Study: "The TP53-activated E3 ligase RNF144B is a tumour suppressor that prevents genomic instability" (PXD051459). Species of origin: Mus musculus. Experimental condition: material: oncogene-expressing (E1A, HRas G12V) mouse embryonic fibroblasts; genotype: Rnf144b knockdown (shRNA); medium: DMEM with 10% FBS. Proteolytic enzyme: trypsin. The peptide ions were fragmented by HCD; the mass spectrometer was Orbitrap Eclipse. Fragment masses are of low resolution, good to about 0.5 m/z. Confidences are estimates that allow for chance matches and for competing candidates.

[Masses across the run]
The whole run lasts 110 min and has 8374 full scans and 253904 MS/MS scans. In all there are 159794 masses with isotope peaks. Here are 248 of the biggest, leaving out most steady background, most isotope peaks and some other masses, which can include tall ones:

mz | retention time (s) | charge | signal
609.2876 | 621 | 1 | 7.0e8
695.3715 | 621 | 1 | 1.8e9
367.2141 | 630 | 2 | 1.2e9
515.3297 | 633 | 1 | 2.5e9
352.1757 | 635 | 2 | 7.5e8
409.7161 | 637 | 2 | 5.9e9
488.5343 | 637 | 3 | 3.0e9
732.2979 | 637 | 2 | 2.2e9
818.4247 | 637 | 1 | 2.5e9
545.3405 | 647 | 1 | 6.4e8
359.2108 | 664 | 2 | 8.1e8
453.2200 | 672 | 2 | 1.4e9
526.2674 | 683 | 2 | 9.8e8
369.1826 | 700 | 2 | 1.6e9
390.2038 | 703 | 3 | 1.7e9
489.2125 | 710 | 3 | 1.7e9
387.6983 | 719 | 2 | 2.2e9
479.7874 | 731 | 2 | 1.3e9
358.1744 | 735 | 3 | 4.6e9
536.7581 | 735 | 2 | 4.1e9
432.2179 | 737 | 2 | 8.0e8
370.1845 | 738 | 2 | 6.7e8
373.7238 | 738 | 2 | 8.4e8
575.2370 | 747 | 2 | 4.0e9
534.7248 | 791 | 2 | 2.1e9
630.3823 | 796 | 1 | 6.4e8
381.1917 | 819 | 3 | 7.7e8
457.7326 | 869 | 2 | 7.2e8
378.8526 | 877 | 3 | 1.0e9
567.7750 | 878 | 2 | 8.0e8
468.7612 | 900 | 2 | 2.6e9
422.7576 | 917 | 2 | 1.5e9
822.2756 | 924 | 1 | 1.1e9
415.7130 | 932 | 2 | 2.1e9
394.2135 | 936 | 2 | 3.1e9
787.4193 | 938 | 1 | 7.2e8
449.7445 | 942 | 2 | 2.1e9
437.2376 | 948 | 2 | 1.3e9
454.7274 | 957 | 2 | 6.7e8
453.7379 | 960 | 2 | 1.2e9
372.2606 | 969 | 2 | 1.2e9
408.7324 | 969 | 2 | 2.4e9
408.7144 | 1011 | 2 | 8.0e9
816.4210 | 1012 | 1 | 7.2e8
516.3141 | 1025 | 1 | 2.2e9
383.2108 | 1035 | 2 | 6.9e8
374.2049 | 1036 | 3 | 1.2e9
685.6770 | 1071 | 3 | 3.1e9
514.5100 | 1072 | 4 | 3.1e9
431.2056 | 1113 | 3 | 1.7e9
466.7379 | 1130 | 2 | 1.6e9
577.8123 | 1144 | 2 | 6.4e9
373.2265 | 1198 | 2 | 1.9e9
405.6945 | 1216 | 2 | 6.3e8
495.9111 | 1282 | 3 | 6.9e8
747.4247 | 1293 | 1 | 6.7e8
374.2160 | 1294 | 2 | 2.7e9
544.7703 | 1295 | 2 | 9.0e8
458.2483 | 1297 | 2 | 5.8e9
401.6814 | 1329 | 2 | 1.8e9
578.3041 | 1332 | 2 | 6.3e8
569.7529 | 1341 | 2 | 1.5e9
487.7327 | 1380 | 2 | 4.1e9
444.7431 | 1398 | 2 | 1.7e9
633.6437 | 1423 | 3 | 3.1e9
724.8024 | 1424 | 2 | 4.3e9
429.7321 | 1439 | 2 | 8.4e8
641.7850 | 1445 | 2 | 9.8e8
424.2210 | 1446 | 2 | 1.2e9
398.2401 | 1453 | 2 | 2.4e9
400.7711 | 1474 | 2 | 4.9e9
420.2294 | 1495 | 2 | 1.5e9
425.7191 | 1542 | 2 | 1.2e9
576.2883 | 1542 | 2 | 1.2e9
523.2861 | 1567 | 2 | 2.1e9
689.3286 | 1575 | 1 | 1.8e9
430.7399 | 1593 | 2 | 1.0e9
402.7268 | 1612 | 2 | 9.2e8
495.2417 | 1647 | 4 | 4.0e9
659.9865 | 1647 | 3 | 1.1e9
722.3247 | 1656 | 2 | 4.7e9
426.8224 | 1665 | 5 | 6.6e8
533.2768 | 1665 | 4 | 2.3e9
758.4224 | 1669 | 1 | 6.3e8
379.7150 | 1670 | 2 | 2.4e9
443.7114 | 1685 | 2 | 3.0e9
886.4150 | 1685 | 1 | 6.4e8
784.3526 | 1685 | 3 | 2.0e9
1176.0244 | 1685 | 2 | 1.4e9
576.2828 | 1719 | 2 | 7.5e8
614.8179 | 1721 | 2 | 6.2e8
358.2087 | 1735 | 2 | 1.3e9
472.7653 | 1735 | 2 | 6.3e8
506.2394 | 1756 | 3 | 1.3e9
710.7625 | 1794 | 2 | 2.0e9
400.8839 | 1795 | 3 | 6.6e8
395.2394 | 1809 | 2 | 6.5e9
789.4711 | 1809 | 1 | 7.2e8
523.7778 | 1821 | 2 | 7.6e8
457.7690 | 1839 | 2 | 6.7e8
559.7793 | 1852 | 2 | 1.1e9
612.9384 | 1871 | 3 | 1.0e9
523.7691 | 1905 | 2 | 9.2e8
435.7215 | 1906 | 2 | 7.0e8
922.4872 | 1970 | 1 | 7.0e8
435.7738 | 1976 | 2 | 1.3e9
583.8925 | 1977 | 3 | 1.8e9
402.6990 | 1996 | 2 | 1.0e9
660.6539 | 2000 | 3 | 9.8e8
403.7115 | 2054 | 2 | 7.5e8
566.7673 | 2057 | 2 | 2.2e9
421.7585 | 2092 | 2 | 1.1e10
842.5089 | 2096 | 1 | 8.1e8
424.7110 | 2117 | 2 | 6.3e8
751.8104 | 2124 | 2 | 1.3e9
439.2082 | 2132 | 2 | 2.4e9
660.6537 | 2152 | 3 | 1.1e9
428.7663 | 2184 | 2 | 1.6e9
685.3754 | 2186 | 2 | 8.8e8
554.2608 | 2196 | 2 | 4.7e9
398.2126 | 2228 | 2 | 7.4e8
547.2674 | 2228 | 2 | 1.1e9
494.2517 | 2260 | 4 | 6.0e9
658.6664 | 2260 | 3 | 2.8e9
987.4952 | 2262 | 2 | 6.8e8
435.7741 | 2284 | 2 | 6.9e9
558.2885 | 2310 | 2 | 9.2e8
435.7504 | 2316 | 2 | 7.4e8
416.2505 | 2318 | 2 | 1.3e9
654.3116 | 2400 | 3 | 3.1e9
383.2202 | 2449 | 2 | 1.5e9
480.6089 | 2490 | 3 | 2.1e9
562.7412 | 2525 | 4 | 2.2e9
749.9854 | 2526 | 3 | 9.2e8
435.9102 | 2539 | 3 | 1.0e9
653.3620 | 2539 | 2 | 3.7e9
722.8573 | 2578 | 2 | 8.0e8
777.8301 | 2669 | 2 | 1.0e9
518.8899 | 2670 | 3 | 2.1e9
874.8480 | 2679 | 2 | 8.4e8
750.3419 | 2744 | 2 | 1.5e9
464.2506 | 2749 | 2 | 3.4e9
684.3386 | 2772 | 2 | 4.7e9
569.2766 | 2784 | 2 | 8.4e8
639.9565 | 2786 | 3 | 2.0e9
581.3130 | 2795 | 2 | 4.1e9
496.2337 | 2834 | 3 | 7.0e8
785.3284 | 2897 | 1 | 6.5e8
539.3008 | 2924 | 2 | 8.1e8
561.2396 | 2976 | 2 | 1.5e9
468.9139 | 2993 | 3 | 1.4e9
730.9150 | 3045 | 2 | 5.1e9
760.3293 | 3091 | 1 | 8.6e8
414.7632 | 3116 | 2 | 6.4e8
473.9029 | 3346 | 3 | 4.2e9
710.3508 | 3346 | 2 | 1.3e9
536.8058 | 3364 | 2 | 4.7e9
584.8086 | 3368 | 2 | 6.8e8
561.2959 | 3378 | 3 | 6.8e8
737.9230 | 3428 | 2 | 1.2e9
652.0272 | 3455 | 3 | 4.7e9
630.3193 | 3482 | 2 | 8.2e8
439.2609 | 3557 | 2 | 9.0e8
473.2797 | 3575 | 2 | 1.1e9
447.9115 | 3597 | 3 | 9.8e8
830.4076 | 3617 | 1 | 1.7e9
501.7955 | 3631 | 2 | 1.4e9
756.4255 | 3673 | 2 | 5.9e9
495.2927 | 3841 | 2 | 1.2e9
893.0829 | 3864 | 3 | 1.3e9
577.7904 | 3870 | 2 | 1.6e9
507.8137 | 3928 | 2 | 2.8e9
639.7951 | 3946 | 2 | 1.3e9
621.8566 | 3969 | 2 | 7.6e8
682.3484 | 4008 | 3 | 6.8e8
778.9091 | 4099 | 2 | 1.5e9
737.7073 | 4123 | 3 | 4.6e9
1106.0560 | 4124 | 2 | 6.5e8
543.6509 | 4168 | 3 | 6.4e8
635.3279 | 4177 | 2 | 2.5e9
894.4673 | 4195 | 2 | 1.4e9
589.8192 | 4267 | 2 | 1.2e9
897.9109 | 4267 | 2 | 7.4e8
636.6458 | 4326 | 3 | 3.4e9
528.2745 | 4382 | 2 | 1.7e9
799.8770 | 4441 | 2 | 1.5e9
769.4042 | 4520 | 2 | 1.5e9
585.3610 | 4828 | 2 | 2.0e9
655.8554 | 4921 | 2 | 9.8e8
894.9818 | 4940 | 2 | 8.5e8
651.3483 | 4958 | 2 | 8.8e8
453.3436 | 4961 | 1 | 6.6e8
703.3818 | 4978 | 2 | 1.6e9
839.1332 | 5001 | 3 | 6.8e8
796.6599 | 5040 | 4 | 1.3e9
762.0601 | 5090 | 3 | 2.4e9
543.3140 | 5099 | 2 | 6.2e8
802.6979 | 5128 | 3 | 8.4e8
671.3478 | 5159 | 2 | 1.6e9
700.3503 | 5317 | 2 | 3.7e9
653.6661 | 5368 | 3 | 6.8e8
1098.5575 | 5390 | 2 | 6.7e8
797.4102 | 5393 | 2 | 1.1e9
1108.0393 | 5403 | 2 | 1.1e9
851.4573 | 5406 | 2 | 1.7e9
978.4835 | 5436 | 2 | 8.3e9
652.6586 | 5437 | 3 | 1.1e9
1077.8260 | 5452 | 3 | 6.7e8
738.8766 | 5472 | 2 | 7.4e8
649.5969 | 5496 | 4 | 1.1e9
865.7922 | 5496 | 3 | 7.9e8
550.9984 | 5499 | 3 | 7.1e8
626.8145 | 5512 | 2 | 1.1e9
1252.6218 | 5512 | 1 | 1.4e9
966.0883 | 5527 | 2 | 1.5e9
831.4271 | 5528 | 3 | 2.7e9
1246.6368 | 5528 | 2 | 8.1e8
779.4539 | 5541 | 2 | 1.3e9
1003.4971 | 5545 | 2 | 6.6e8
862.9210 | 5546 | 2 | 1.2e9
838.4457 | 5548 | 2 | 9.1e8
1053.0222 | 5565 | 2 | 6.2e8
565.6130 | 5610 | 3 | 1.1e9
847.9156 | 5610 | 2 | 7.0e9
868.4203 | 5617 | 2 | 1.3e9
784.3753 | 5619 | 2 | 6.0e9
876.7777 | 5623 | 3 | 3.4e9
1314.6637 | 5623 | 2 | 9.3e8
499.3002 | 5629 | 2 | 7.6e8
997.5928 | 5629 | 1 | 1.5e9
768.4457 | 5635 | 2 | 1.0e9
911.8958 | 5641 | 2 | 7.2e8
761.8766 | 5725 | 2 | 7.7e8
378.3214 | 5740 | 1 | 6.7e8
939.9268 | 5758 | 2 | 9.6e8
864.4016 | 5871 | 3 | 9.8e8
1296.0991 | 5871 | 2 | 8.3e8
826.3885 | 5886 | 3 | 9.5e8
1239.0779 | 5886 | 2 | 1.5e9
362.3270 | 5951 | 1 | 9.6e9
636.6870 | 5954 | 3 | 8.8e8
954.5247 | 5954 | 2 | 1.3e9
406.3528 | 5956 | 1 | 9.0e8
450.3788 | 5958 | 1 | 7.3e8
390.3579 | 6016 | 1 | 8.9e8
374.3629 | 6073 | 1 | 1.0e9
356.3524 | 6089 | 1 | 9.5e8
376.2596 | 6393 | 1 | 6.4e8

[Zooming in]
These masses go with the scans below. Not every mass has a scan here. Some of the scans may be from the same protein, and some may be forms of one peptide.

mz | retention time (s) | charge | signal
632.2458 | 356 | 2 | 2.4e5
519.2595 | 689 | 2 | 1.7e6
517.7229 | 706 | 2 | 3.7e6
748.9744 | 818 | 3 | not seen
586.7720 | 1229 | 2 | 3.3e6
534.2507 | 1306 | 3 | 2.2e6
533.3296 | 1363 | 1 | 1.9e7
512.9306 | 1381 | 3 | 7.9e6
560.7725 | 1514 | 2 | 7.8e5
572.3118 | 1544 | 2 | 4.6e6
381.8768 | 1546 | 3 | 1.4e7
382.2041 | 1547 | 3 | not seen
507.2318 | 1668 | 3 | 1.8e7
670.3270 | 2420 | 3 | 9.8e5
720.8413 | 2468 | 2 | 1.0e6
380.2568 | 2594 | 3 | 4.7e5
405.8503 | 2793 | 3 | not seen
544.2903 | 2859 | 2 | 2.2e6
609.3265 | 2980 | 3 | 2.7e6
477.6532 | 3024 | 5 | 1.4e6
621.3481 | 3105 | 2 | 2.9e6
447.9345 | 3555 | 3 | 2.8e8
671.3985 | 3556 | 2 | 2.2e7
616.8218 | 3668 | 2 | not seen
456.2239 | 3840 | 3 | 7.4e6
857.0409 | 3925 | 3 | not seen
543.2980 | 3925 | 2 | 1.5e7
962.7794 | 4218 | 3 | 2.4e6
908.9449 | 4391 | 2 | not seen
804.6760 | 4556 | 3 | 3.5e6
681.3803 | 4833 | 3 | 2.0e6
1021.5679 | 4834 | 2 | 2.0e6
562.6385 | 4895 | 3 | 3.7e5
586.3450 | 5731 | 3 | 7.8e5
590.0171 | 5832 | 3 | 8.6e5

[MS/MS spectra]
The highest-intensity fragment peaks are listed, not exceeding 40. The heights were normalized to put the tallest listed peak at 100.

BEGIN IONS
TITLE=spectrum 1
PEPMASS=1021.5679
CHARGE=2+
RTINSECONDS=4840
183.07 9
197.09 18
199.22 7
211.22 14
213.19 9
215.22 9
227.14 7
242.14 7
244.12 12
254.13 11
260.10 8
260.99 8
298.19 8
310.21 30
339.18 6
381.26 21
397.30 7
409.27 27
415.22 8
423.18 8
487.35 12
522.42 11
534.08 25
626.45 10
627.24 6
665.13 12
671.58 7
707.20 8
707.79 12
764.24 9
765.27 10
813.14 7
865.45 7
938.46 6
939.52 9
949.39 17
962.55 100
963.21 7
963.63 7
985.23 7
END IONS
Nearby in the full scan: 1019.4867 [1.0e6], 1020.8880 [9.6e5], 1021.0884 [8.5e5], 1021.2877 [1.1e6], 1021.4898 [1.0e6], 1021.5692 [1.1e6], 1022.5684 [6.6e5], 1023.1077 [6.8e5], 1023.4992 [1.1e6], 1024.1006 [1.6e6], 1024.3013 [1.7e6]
ID: VPIVIQDDSLPTGPPPQIR (99%)
Source protein: SUZ RNA-binding domain-containing (Szrd1, Q6NXN1)
What each peak is: 865.45 is y8, 962.55 is y9, 197.09 is b2, 310.21 is b3, 409.27 is b4, 522.42 is b5, 963.21 is y18-18^2, 381.26 is a4, 939.52 is a9

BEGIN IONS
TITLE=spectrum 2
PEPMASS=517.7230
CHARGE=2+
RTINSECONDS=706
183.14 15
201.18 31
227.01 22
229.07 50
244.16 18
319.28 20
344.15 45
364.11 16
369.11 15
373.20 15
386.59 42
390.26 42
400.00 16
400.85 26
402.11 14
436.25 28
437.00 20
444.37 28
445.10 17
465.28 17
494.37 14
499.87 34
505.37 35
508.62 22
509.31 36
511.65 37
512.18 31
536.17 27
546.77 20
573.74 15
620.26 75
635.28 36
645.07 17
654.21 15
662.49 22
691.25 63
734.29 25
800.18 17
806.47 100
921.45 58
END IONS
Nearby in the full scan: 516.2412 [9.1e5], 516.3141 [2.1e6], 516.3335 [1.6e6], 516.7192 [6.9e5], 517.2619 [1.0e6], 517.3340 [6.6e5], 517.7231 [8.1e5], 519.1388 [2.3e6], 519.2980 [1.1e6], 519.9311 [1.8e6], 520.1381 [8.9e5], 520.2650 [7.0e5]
ID: LDDAN[+0.9840]DAGSR (98%)
Source protein: DNA topoisomerase 2-alpha (Top2a, Q01320)
What each peak is: 319.28 is y3, 390.26 is y4, 505.37 is y5, 620.26 is y6, 691.25 is y7, 806.47 is y8, 921.45 is y9, 229.07 is b2, 344.15 is b3, 373.20 is y4-17, 512.18 is b5-18, 201.18 is a2, 244.16 is y2-18 or y5-18^2, 508.62 is precursor-18^2

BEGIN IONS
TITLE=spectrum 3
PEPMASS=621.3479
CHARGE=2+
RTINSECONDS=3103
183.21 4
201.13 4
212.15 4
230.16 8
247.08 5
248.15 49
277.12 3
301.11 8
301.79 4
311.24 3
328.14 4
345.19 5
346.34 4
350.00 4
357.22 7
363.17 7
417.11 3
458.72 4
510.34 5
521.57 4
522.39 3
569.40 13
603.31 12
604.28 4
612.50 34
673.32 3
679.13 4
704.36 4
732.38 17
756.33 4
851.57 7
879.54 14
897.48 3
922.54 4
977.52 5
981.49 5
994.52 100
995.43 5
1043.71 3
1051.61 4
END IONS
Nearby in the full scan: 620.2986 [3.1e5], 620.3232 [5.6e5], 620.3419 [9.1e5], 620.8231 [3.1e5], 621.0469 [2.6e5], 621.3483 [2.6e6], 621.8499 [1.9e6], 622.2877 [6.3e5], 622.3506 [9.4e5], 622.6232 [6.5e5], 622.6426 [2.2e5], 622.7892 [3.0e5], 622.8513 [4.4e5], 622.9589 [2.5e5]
ID: RLVSLYFDTK (85%)
Source protein: 26S proteasome non-ATPase regulatory subunit 11 (Psmd11, Q8BG32)
What each peak is: 248.15 is y2, 363.17 is y3, 510.34 is y4, 673.32 is y5, 569.40 is b5, 732.38 is b6, 879.54 is b7, 994.52 is b8, 230.16 is y2-18, 345.19 is y3-18, 977.52 is b8-17, 851.57 is a7, 612.50 is precursor-18^2, 995.43 is b8+i

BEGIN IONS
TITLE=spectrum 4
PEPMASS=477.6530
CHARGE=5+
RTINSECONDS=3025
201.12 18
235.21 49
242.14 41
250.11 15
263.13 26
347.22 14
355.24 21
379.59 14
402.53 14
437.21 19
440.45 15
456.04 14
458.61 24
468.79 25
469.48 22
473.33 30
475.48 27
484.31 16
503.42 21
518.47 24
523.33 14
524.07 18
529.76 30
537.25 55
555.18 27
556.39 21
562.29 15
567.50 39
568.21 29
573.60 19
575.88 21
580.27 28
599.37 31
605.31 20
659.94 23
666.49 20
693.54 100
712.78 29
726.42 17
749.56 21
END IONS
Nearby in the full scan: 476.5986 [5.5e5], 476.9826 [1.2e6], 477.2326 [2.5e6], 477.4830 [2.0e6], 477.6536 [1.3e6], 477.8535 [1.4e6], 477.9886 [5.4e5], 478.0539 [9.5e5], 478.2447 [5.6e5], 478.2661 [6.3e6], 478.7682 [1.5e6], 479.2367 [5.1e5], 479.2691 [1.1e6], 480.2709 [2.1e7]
ID: LQLEAENYDGHTPLHVAVIHK (99%)
Source protein: NF-kappa-B inhibitor beta (Nfkbib, Q60778)
What each peak is: 666.49 is y6, 437.21 is y12^3, 712.78 is y13^2, 475.48 is y13^3, 242.14 is b2, 355.24 is b3, 484.31 is b4, 555.18 is b5, 537.25 is b5-18, 567.50 is y5 or b10^2

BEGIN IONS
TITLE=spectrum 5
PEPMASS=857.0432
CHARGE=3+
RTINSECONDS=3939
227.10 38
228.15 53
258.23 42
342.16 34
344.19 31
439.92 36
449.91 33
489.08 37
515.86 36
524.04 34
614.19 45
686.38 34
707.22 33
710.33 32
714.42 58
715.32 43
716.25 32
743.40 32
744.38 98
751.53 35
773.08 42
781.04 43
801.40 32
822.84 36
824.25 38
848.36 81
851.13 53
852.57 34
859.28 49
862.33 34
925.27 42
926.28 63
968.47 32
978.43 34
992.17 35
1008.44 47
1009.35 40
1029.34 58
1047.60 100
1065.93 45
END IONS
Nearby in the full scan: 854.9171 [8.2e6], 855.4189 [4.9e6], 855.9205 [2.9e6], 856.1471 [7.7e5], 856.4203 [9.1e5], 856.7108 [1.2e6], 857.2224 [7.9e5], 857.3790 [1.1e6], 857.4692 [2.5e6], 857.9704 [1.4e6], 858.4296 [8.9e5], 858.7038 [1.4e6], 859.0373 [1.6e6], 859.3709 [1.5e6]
ID: RAQC[+57.0215]YMDTEQFEEAVRDYEK as its M+1 isotope (60%)
Source protein: DnaJ homolog subfamily C member 7 (Dnajc7, Q9QYI3), if the peptide is right
What each peak is: 710.33 is y5, 707.22 is y11^2, 822.84 is y13^2, 781.04 is y18^3, 228.15 is b2, 925.27 is b7, 1065.93 is b17^2

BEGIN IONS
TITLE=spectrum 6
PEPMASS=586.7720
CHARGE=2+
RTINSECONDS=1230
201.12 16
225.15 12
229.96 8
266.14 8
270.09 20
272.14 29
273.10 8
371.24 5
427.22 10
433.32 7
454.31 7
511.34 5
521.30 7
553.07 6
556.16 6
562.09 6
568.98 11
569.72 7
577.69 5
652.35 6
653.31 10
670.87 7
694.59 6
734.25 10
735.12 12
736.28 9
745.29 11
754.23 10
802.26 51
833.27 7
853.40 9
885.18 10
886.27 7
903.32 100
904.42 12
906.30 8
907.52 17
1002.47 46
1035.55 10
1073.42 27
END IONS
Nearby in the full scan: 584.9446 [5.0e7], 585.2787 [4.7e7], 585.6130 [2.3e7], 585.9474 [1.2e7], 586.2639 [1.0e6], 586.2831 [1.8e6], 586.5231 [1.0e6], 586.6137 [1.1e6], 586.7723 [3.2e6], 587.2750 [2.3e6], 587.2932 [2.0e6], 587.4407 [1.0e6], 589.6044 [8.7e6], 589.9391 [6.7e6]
ID: VAVTGGTHGNEM (90%)
Source protein: N-acyl-aromatic-L-amino acid amidohydrolase (carboxylate-forming) (Acy3, Q91XE4)
What each peak is: 745.29 is y7, 802.26 is y8, 903.32 is y9, 1002.47 is y10, 1073.42 is y11, 270.09 is b3, 371.24 is b4, 577.69 is precursor-18^2, 904.42 is y9+i

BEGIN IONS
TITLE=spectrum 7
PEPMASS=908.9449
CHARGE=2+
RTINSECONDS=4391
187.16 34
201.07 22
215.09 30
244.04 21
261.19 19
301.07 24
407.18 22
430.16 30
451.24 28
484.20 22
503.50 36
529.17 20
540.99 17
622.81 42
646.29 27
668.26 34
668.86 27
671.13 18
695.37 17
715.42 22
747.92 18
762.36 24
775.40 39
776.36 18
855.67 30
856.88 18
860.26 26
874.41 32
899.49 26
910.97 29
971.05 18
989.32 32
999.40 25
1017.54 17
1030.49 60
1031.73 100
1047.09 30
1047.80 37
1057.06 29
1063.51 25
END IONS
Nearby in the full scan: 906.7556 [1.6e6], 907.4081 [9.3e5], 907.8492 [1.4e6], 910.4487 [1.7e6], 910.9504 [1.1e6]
ID: DGQEVEESDIIVLENK (99%)
Source protein: Obscurin-like protein 1 (Obsl1, D3YYU8)
What each peak is: 261.19 is y2, 503.50 is y4, 715.42 is y6, 1030.49 is y9, 301.07 is b3, 430.16 is b4, 529.17 is b5, 874.41 is b8, 989.32 is b9, 244.04 is y2-17

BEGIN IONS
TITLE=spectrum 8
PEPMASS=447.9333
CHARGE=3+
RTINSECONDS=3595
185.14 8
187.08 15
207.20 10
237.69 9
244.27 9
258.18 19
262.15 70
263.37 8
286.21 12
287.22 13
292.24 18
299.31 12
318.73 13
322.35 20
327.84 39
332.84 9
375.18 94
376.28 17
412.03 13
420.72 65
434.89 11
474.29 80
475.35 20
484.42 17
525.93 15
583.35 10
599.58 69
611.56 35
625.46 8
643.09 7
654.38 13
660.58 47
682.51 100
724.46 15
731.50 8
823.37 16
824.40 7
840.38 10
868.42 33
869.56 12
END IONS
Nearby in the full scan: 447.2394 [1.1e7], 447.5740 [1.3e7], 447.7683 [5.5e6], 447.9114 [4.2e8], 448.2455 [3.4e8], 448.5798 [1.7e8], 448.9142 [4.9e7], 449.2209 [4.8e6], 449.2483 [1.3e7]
ID: LANKVGAAEIISR (99%)
Source protein: Splicing factor 3B subunit 1 (Sf3b1, Q99NB9)
What each peak is: 262.15 is y2, 375.18 is y3, 185.14 is b2, 299.31 is b3, 583.35 is b6, 292.24 is b6^2, 654.38 is b7, 327.84 is b7^2, 484.42 is b10^2, 318.73 is b7-18^2, 376.28 is y3+i

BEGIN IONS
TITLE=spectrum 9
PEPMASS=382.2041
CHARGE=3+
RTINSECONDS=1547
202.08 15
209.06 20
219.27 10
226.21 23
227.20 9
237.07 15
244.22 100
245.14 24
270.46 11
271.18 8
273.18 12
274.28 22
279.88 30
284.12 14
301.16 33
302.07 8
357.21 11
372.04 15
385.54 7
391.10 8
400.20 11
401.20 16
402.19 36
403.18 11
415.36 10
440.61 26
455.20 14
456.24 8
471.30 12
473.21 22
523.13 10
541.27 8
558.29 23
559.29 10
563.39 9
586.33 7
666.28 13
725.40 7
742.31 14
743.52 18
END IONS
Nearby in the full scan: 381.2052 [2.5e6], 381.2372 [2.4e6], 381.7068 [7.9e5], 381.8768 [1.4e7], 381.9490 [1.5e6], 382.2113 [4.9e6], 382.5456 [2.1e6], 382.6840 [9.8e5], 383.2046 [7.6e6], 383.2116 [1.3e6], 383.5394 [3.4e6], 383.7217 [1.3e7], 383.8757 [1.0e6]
ID: TYHALSN[+0.9840]LPK (60%)
Source protein: 26S proteasome non-ATPase regulatory subunit 11 (Psmd11, Q8BG32), if the peptide is right
What each peak is: 244.22 is y2, 357.21 is y3, 743.52 is y7, 402.19 is b3, 473.21 is b4, 586.33 is b5, 226.21 is y2-18, 541.27 is y5-18, 725.40 is y7-18, 455.20 is b4-18 or y4-17, 403.18 is b3+i

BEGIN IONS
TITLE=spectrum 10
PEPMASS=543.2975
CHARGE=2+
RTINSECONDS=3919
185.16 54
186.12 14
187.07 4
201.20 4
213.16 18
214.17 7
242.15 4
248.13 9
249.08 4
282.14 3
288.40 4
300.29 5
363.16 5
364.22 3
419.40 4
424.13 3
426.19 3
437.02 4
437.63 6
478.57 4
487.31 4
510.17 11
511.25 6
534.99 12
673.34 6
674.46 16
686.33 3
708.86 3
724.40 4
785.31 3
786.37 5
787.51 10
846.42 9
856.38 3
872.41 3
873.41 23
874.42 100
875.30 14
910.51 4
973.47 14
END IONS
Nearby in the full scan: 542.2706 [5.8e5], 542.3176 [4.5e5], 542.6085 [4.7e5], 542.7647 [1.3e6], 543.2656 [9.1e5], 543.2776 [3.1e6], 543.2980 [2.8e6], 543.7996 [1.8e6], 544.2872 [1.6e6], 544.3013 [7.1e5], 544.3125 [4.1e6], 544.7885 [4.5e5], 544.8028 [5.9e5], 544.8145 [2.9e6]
Against scan 3, this peptide measures about 156.10 Da lighter. The peaks in common include scan 3's y2, y3, y4 and y5.
ID: LVSLYFDTK (99%)
Source protein: 26S proteasome non-ATPase regulatory subunit 11 (Psmd11, Q8BG32)
What each peak is: 248.13 is y2, 363.16 is y3, 510.17 is y4, 673.34 is y5, 786.37 is y6, 873.41 is y7, 213.16 is b2, 300.29 is b3, 856.38 is y7-17, 282.14 is b3-18, 185.16 is a2

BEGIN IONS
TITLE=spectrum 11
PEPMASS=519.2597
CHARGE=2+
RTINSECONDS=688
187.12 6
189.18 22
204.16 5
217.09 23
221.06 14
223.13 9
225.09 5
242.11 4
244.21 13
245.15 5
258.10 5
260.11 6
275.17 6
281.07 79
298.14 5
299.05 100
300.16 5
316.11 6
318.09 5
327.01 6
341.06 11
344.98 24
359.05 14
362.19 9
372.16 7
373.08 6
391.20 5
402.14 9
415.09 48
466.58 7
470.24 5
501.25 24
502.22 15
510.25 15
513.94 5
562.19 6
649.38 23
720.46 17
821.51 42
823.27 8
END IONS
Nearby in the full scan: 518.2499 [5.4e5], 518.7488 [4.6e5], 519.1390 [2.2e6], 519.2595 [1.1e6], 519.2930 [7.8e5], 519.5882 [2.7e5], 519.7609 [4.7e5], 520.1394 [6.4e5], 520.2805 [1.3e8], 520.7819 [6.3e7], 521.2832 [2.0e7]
ID: SETASSLSQK (99%)
Source protein: Inactive tyrosine-protein kinase PEAK1 (Peak1, Q69Z38)
What each peak is: 275.17 is y2, 362.19 is y3, 649.38 is y6, 720.46 is y7, 821.51 is y8, 217.09 is b2, 318.09 is b3, 258.10 is y2-17, 372.16 is b4-17, 189.18 is a2, 510.25 is precursor-18^2

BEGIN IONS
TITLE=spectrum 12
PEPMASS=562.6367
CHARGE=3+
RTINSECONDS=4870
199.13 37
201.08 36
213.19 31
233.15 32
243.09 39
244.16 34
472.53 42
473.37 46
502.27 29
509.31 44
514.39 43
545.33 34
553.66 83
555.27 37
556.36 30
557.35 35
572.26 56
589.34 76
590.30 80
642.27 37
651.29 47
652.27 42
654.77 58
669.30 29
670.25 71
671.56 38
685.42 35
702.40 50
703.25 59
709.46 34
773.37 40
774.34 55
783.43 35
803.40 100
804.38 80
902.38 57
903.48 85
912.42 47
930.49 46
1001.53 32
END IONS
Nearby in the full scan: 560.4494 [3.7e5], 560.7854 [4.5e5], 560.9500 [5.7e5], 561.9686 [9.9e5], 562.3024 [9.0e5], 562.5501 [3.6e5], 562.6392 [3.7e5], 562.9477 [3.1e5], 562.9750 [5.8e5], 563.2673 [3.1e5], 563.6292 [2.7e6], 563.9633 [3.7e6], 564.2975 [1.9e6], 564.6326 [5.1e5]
ID: LVGSQSFSPGGPNGIIR (90%)
Source protein: Rho family-interacting cell polarization regulator 2 (Ripor2, Q80U16)
What each peak is: 669.30 is y6, 783.43 is y8, 213.19 is b2, 903.48 is b9, 509.31 is b11^2, 572.26 is y5 or b6

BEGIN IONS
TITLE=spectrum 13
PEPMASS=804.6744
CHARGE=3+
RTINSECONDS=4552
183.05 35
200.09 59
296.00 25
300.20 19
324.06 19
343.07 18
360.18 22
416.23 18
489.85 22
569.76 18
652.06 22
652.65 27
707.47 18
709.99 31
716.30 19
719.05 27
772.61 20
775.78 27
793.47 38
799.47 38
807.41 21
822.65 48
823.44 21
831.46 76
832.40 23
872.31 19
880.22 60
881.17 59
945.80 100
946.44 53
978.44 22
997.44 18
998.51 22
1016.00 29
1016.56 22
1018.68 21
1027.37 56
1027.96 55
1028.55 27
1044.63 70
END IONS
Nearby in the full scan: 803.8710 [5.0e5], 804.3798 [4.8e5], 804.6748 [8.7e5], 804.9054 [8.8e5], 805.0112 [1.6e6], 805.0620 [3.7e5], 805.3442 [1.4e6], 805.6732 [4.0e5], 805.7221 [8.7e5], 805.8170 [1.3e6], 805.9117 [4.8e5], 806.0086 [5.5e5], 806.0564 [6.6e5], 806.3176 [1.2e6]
ID: AQC[+57.0215]YMDTEQFEEAVRDYEK (90%)
Source protein: DnaJ homolog subfamily C member 7 (Dnajc7, Q9QYI3)
What each peak is: 709.99 is y5, 880.22 is y7, 569.76 is y9^2, 707.47 is y11^2, 822.65 is y13^2, 945.80 is y15^2, 1027.37 is y16^2, 200.09 is b2, 360.18 is b3, 343.07 is b3-17, 793.47 is b13-18^2, 978.44 is b16-18^2

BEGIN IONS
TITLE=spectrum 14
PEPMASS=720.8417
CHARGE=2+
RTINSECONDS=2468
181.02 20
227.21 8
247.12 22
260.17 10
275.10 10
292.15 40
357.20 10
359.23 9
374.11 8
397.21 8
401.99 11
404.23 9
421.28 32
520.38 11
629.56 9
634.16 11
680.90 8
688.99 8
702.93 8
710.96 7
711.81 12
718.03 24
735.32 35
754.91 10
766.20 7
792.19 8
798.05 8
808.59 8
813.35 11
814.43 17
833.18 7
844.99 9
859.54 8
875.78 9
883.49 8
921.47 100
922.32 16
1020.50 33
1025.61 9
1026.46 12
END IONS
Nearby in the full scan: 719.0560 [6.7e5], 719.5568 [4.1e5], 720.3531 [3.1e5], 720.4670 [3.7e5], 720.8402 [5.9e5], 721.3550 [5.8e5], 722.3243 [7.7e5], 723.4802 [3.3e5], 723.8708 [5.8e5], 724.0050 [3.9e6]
ID: YQEVWTSSTSPR (99%)
Source protein: Inactive tyrosine-protein kinase PEAK1 (Peak1, Q69Z38)
What each peak is: 359.23 is y3, 735.32 is y7, 921.47 is y8, 1020.50 is y9, 292.15 is b2, 421.28 is b3, 520.38 is b4, 275.10 is b2-17, 404.23 is b3-17, 711.81 is precursor-18^2, 922.32 is y8+i

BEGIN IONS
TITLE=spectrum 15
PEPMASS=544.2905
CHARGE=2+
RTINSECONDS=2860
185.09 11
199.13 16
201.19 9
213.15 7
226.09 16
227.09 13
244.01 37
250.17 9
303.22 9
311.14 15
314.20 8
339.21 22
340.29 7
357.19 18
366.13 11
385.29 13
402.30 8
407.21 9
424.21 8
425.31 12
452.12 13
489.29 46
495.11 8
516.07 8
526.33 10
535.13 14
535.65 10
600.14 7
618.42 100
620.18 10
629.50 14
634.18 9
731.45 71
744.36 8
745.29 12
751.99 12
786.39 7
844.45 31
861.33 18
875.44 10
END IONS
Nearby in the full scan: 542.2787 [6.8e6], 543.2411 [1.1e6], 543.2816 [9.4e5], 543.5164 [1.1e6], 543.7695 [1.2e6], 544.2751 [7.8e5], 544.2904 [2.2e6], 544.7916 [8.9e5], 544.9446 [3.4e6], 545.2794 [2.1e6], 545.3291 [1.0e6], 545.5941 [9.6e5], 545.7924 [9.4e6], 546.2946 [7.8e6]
ID: ENLLESVQR (99%)
Source protein: Nuclear distribution protein nudE homolog 1 (Nde1, Q9CZA6)
What each peak is: 303.22 is y2, 402.30 is y3, 489.29 is y4, 618.42 is y5, 731.45 is y6, 366.13 is y6^2, 844.45 is y7, 244.01 is b2, 357.19 is b3, 385.29 is y3-17, 226.09 is b2-18, 339.21 is b3-18, 535.13 is precursor-18^2

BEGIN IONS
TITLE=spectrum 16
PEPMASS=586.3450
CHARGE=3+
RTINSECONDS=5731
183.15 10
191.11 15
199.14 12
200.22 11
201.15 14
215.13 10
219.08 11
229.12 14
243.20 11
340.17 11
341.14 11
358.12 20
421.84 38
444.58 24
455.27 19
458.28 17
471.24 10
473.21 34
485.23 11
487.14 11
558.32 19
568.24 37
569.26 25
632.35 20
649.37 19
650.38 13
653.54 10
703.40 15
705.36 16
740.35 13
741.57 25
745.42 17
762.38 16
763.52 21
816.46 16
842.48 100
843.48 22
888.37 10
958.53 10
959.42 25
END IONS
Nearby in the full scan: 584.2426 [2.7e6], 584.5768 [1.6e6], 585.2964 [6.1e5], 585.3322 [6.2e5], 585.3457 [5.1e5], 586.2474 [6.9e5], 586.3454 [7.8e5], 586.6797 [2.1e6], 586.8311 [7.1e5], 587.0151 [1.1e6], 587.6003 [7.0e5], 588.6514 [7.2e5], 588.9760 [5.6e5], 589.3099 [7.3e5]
ID: AFGSILNLVPLAESVVK (99%)
Source protein: Thymidine kinase, cytosolic (Tk1, P04184)
What each peak is: 632.35 is y6, 745.42 is y7, 842.48 is y8, 421.84 is y8^2, 471.24 is y9^2, 741.57 is y14^2, 219.08 is b2, 703.40 is b7, 816.46 is b8, 229.12 is y2-17, 201.15 is b2-18, 191.11 is a2, 458.28 is b5-18 or b9^2

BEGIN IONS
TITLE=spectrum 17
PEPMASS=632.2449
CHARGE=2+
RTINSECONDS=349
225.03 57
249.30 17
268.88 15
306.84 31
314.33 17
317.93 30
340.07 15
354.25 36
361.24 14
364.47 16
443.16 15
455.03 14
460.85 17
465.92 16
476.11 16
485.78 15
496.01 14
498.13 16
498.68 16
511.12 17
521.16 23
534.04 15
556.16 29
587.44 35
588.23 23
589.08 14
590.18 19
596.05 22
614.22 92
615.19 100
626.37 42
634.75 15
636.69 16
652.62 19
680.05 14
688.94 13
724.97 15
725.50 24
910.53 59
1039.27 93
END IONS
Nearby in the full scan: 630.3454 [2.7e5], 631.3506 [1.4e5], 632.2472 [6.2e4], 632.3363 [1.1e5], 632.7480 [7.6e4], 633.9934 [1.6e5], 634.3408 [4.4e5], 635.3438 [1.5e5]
ID: SHENC[+57.0215]DQSMR (99%)
Source protein: Serine/threonine-protein kinase 3 (Stk3, Q9JI10)
What each peak is: 521.16 is y4, 910.53 is y7, 1039.27 is y8, 225.03 is b2, 354.25 is b3

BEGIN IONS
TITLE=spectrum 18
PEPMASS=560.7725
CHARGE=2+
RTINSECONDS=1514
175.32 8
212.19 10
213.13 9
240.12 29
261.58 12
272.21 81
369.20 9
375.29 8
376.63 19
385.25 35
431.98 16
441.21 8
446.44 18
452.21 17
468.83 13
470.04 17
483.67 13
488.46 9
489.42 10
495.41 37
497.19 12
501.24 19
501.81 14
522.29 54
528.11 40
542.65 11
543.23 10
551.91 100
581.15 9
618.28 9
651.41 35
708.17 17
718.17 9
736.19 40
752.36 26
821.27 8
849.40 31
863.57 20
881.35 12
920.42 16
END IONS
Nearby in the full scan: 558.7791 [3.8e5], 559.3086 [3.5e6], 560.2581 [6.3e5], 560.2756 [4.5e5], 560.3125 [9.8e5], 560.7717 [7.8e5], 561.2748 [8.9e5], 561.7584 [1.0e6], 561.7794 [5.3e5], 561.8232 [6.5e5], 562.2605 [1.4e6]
ID: [-17.0265]-QQETEHLPR (99%)
Source protein: Protein CIP2A (Cip2a, Q8BWY9)
What each peak is: 175.32 is y1, 272.21 is y2, 385.25 is y3, 522.29 is y4, 261.58 is y4^2, 651.41 is y5, 752.36 is y6, 376.63 is y6^2, 881.35 is y7, 441.21 is y7^2, 240.12 is b2, 369.20 is b3, 470.04 is b4, 736.19 is b6, 849.40 is b7, 452.21 is b4-18, 581.15 is b5-18, 718.17 is b6-18, 212.19 is a2, 551.91 is precursor-18^2

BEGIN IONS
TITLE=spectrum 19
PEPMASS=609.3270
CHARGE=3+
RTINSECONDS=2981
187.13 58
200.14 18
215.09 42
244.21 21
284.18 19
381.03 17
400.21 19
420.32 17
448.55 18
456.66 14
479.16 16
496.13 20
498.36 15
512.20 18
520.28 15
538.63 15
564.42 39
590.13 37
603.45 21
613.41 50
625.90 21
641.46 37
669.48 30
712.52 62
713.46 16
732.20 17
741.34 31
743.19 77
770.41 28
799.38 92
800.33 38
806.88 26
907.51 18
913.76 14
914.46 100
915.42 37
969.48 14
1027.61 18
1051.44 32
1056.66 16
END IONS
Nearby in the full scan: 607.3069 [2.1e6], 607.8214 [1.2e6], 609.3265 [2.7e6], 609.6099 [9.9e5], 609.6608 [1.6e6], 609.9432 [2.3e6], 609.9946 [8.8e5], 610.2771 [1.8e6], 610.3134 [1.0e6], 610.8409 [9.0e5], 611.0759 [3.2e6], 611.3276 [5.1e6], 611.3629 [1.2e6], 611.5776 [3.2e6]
ID: RELLEESGLSVDTLHK (99%)
Source protein: Oxidized purine nucleoside triphosphate hydrolase (Nudt1, P53368)
What each peak is: 284.18 is y2, 498.36 is y4, 613.41 is y5, 712.52 is y6, 799.38 is y7, 400.21 is y7^2, 456.66 is y8^2, 969.48 is y9, 1056.66 is y10, 200.14 is b3^2, 641.46 is b5, 770.41 is b6, 914.46 is b8, 1027.61 is b9, 603.45 is precursor-18^3, 713.46 is y6+i, 800.33 is y7+i, 915.42 is b8+i

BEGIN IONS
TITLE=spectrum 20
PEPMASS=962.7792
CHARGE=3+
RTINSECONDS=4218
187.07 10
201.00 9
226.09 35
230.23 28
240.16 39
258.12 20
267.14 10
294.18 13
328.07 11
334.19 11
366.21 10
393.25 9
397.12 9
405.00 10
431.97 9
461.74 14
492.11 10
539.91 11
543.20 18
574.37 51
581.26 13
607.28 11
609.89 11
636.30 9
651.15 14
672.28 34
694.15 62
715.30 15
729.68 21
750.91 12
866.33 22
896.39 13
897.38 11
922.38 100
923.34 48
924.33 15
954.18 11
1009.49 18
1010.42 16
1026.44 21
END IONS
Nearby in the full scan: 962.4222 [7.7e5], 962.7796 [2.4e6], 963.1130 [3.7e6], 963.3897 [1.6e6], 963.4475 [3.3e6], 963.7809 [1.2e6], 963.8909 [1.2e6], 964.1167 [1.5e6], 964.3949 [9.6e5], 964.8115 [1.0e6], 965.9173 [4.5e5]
ID: EHVSGALSDLSFGEAPAAPQPSMSSEER (90%)
Source protein: Glycogenin-1 (Gyg1, Q9R062)
What each peak is: 607.28 is y5, 922.38 is y8, 461.74 is y8^2, 574.37 is y10^2, 609.89 is y11^2, 729.68 is y14^2, 267.14 is b2, 366.21 is b3, 581.26 is b6, 896.39 is b9, 1009.49 is b10, 715.30 is b14^2, 750.91 is b15^2, 492.11 is b5-18, 694.15 is y13^2 or b7, 923.34 is y8+i

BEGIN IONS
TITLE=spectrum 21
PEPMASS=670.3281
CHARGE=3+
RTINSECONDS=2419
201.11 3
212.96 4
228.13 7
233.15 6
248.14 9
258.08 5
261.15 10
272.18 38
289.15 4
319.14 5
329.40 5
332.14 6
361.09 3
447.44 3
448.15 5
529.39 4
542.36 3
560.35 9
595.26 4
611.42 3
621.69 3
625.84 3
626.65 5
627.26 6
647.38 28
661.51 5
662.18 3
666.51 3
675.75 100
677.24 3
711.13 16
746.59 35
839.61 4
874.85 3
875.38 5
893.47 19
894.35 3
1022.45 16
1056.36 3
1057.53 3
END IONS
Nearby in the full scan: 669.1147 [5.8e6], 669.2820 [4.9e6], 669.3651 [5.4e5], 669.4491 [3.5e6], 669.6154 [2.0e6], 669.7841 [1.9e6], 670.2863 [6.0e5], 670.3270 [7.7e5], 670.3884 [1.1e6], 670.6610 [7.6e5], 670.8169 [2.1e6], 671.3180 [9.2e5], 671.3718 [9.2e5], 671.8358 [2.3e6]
ID: MEAGEAAPPVGAGGRPGGGWGK (90%)
Source protein: Potassium channel tetramerisation domain containing 17 (Kctd17, E0CYQ0)
What each peak is: 1056.36 is y12, 675.75 is y15^2, 711.13 is y16^2, 746.59 is y17^2, 839.61 is y19^2, 560.35 is y19^3, 874.85 is y20^2, 261.15 is b2, 332.14 is b3, 233.15 is a2

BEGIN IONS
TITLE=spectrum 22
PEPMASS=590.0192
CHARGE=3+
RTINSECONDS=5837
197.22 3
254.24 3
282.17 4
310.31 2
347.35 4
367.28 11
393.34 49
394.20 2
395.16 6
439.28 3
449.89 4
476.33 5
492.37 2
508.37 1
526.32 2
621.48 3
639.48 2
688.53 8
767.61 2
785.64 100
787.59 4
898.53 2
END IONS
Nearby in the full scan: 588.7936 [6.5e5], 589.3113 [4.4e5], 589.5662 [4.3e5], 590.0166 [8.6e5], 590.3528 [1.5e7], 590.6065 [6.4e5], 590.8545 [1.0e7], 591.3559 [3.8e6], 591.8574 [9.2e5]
ID: no confident match

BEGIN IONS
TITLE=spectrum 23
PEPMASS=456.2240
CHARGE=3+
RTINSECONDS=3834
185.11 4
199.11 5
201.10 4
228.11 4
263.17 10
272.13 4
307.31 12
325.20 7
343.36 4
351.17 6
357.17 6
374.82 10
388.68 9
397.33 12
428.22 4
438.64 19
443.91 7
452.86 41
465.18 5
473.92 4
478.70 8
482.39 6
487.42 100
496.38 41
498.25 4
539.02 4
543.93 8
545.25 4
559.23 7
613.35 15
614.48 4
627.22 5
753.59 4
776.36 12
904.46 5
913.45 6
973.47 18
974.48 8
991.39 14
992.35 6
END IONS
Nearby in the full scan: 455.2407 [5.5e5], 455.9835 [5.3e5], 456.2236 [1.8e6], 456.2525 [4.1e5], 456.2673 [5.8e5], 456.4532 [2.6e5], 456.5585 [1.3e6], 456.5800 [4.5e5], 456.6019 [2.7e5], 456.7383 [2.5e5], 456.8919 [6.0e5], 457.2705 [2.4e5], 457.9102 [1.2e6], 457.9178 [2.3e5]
ID: RGHFDYQSLLM (99%)
Source protein: Ubiquitin-conjugating enzyme E2 Z (Ube2z, Q3UE37)
What each peak is: 263.17 is y2, 351.17 is b3, 498.25 is b4, 613.35 is b5, 307.31 is b5^2, 776.36 is b6, 388.68 is b6^2, 904.46 is b7, 452.86 is b7^2, 991.39 is b8, 496.38 is b8^2, 973.47 is b8-18, 487.42 is b8-18^2, 614.48 is b5+i, 974.48 is b8-18+i, 992.35 is b8+i

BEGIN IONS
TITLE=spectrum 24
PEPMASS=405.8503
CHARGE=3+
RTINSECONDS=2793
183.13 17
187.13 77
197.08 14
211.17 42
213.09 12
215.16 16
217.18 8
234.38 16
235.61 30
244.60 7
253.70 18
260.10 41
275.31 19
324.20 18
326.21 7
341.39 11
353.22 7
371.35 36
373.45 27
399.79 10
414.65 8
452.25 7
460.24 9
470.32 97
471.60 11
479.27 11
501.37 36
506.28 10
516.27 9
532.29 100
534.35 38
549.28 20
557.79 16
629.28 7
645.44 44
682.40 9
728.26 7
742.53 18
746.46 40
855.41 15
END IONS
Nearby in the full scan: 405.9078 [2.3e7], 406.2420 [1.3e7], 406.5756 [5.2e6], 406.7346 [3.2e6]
ID: M[+15.9949]QFSFEGPEK (80%)
Source protein: IQ motif and SEC7 domain-containing protein 1 (Iqsec1, Q8R0S2), if the peptide is right
What each peak is: 373.45 is y3, 187.13 is y3^2, 629.28 is a5

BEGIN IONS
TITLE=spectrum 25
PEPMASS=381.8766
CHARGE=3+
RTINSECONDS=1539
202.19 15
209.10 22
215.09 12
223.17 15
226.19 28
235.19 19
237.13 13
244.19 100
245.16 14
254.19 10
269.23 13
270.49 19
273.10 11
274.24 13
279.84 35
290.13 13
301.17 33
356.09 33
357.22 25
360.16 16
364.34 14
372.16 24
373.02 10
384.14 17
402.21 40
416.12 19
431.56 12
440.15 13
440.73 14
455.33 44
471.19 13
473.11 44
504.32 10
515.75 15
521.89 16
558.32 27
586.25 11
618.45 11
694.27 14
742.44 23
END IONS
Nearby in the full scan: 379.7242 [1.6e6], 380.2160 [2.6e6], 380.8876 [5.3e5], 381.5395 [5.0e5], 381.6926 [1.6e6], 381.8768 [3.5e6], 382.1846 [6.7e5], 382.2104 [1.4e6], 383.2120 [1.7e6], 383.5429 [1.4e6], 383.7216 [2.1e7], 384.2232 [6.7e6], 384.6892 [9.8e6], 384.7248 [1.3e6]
ID: TYHALSNLPK (99%)
Source protein: 26S proteasome non-ATPase regulatory subunit 11 (Psmd11, Q8BG32)
What each peak is: 244.19 is y2, 357.22 is y3, 471.19 is y4, 558.32 is y5, 279.84 is y5^2, 742.44 is y7, 440.73 is y8^2, 521.89 is y9^2, 402.21 is b3, 473.11 is b4, 586.25 is b5, 226.19 is y2-18, 384.14 is b3-18, 237.13 is a2 or b4^2

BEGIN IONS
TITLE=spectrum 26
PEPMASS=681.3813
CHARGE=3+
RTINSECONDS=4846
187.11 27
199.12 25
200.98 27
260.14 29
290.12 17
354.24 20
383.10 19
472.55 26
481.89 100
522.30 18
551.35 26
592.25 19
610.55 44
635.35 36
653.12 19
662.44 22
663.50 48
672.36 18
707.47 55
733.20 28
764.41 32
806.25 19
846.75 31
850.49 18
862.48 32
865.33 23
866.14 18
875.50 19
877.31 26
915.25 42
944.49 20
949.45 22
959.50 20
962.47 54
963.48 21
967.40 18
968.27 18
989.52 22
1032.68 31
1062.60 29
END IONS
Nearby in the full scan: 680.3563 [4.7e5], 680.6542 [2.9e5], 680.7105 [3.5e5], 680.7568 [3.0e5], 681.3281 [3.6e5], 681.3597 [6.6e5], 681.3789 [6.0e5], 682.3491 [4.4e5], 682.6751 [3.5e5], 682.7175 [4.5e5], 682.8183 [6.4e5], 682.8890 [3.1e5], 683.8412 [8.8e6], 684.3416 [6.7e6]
The same neutral mass as scan 1, in a different charge state and at about the same time. Shared peaks include scan 1's b5, y8 and y9.
ID: VPIVIQDDSLPTGPPPQIR (90%)
Source protein: SUZ RNA-binding domain-containing (Szrd1, Q6NXN1)
What each peak is: 610.55 is y5, 707.47 is y6, 354.24 is y6^2, 764.41 is y7, 865.33 is y8, 962.47 is y9, 481.89 is y9^2, 522.30 is b5, 967.40 is b9, 592.25 is y5-18, 862.48 is b8-18, 949.45 is b9-18, 1062.60 is b10-18, 963.48 is y9+i

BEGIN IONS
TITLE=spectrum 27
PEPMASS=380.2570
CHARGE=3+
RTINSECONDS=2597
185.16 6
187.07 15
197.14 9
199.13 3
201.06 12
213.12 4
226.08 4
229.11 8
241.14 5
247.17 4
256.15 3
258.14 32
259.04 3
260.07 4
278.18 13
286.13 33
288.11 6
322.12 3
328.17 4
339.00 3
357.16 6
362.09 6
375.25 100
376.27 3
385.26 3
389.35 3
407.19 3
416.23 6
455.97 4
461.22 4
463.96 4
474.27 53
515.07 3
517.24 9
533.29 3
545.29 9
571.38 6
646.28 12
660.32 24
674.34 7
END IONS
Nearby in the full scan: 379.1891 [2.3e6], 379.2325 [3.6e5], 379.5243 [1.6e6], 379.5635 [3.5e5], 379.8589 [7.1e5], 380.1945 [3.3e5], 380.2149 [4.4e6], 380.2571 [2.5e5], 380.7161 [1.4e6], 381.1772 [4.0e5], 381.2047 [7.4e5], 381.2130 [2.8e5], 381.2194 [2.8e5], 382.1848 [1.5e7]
ID: LVLNKPTLLK (95%)
Source protein: DBF4-type zinc finger-containing protein 2 homolog (Zdbf2, Q5SS00)
What each peak is: 260.07 is y2, 187.07 is y3^2, 474.27 is y4, 571.38 is y5, 286.13 is y5^2, 407.19 is y7^2, 463.96 is y8^2, 213.12 is b2, 185.16 is a2

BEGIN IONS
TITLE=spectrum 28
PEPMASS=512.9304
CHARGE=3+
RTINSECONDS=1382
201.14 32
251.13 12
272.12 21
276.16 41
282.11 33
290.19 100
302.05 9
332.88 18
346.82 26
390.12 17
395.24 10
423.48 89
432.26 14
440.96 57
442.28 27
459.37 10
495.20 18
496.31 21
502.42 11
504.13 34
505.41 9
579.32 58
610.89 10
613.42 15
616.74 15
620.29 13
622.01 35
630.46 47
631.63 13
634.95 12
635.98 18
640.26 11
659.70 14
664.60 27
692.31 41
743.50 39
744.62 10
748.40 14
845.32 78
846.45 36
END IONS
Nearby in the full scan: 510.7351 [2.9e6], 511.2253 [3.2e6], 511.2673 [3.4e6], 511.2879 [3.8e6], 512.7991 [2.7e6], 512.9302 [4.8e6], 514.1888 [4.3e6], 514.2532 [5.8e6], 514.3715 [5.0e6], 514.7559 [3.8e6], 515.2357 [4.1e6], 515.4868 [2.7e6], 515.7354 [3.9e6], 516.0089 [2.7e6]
ID: RN[+0.9840]GLHLPQDTQEK (95%)
Source protein: Thimet oligopeptidase (Thop1, Q8C1A5)
What each peak is: 276.16 is y2, 620.29 is y5, 748.40 is y6, 845.32 is y7, 423.48 is y7^2, 272.12 is b2, 442.28 is b4, 579.32 is b5, 290.19 is b5^2, 692.31 is b6, 346.82 is b6^2, 395.24 is b7^2, 459.37 is b8^2, 846.45 is y7+i

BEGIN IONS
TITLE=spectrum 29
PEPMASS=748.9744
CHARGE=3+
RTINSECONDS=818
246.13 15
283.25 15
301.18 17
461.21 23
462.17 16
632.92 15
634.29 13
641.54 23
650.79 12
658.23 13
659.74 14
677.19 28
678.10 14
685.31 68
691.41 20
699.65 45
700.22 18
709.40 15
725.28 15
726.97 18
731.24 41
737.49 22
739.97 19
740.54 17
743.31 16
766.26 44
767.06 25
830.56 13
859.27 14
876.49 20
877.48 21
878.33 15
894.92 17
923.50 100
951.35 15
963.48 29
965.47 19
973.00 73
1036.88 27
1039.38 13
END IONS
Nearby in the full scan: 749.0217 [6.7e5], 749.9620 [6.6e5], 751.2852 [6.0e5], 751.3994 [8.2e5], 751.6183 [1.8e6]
ID: HPDGEEDGNSDQSQASEATGGR as its M+1 isotope (60%)
Source protein: Melanoma-associated antigen D1 (Maged2, Q9ER67), if the peptide is right
What each peak is: 461.21 is y5, 677.19 is y7, 876.49 is y9, 963.48 is y10, 951.35 is b9, 641.54 is b12^2, 731.24 is y8-17, 739.97 is b14-18^2, 678.10 is y7+i

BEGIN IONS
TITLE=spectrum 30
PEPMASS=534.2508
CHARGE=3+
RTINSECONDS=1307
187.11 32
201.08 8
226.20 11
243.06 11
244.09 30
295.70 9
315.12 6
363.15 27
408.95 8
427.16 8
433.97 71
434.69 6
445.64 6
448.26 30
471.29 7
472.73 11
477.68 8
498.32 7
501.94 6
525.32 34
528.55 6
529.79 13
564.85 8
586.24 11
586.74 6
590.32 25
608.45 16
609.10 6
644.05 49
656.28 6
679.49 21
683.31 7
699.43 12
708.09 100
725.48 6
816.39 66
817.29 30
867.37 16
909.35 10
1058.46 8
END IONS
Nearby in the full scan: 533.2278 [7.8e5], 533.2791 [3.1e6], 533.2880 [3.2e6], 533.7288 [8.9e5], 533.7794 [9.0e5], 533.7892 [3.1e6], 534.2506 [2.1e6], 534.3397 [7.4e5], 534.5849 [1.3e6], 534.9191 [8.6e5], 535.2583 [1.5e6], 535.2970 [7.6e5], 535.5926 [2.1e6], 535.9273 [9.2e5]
ID: DAGADLNKPEPTC[+57.0215]GR (99%)
Source protein: NF-kappa-B inhibitor beta (Nfkbib, Q60778)
What each peak is: 590.32 is y5, 295.70 is y5^2, 816.39 is y7, 408.95 is y7^2, 472.73 is y8^2, 1058.46 is y9, 529.79 is y9^2, 586.24 is y10^2, 644.05 is y11^2, 679.49 is y12^2, 708.09 is y13^2, 187.11 is b2, 244.09 is b3, 315.12 is b4, 226.20 is b3-18, 525.32 is b6-18, 528.55 is precursor-18^3, 817.29 is y7+i

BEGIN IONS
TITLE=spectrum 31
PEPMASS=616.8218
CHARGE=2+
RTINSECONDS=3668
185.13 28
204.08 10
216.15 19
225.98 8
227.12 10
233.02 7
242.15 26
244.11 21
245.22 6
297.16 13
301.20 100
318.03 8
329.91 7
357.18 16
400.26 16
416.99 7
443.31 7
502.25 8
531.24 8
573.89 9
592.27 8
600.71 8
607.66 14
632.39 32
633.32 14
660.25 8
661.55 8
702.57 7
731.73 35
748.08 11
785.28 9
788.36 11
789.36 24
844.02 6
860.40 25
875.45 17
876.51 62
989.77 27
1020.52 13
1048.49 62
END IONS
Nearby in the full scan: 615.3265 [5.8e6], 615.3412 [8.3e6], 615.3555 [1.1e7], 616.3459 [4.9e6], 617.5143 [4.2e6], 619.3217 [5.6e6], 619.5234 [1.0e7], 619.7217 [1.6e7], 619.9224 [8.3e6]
ID: ALGMEVTMVPGK (99%)
Source protein: Uroporphyrinogen decarboxylase (Urod, P70697)
What each peak is: 204.08 is y2, 301.20 is y3, 400.26 is y4, 531.24 is y5, 632.39 is y6, 860.40 is y8, 1048.49 is y10, 185.13 is b2, 242.15 is b3, 502.25 is b5, 357.18 is y7-18^2, 607.66 is precursor-18^2, 633.32 is y6+i

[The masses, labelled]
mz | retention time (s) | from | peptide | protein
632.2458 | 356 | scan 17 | SHENC[+57.0215]DQSMR | Stk3
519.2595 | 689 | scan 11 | SETASSLSQK | Peak1
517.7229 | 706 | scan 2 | LDDAN[+0.9840]DAGSR | Top2a
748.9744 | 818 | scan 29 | HPDGEEDGNSDQSQASEATGGR as its M+1 isotope (uncertain) | Maged2, if the peptide is right
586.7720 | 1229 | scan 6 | VAVTGGTHGNEM | Acy3
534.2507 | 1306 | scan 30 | DAGADLNKPEPTC[+57.0215]GR | Nfkbib
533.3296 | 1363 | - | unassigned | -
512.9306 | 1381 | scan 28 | RN[+0.9840]GLHLPQDTQEK | Thop1
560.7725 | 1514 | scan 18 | [-17.0265]-QQETEHLPR | Cip2a
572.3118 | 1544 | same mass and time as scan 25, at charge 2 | TYHALSNLPK | Psmd11
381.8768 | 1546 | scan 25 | TYHALSNLPK | Psmd11
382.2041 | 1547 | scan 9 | TYHALSN[+0.9840]LPK (uncertain) | Psmd11, if the peptide is right
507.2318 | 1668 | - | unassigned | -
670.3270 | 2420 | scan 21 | MEAGEAAPPVGAGGRPGGGWGK | Kctd17
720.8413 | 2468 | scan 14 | YQEVWTSSTSPR | Peak1
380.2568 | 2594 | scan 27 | LVLNKPTLLK | Zdbf2
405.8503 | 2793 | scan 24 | M[+15.9949]QFSFEGPEK (uncertain) | Iqsec1, if the peptide is right
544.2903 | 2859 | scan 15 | ENLLESVQR | Nde1
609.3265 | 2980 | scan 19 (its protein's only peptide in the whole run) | RELLEESGLSVDTLHK | Nudt1 (rests on one peptide)
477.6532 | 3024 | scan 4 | LQLEAENYDGHTPLHVAVIHK | Nfkbib
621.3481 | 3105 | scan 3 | RLVSLYFDTK | Psmd11
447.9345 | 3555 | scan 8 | LANKVGAAEIISR | Sf3b1
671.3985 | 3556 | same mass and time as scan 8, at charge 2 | LANKVGAAEIISR | Sf3b1
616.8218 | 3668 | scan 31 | ALGMEVTMVPGK | Urod
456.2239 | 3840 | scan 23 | RGHFDYQSLLM | Ube2z
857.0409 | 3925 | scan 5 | RAQC[+57.0215]YMDTEQFEEAVRDYEK as its M+1 isotope (uncertain) | Dnajc7, if the peptide is right
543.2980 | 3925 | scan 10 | LVSLYFDTK | Psmd11
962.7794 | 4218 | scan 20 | EHVSGALSDLSFGEAPAAPQPSMSSEER | Gyg1
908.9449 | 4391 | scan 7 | DGQEVEESDIIVLENK | Obsl1
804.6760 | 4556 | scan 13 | AQC[+57.0215]YMDTEQFEEAVRDYEK | Dnajc7
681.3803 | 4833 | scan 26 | VPIVIQDDSLPTGPPPQIR | Szrd1
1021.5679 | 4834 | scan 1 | VPIVIQDDSLPTGPPPQIR | Szrd1
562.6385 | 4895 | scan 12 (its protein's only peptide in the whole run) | LVGSQSFSPGGPNGIIR | Ripor2 (rests on one peptide)
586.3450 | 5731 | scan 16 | AFGSILNLVPLAESVVK | Tk1
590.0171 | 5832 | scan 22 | unassigned | -

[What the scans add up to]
- Scans 3, 10 and 25: 3 peptides of 26S proteasome non-ATPase regulatory subunit 11 (Psmd11, Q8BG32). These scans cover residues 132-141 and 176-185 of its 422 residues. Scan 9 may belong here too.
- Scans 4 and 30: 2 peptides of NF-kappa-B inhibitor beta (Nfkbib, Q60778). These scans cover residues 198-218 and 228-242 of its 359 residues.
- Scans 11 and 14: 2 peptides of Inactive tyrosine-protein kinase PEAK1 (Peak1, Q69Z38). These scans cover residues 355-364 and 528-539 of its 1735 residues.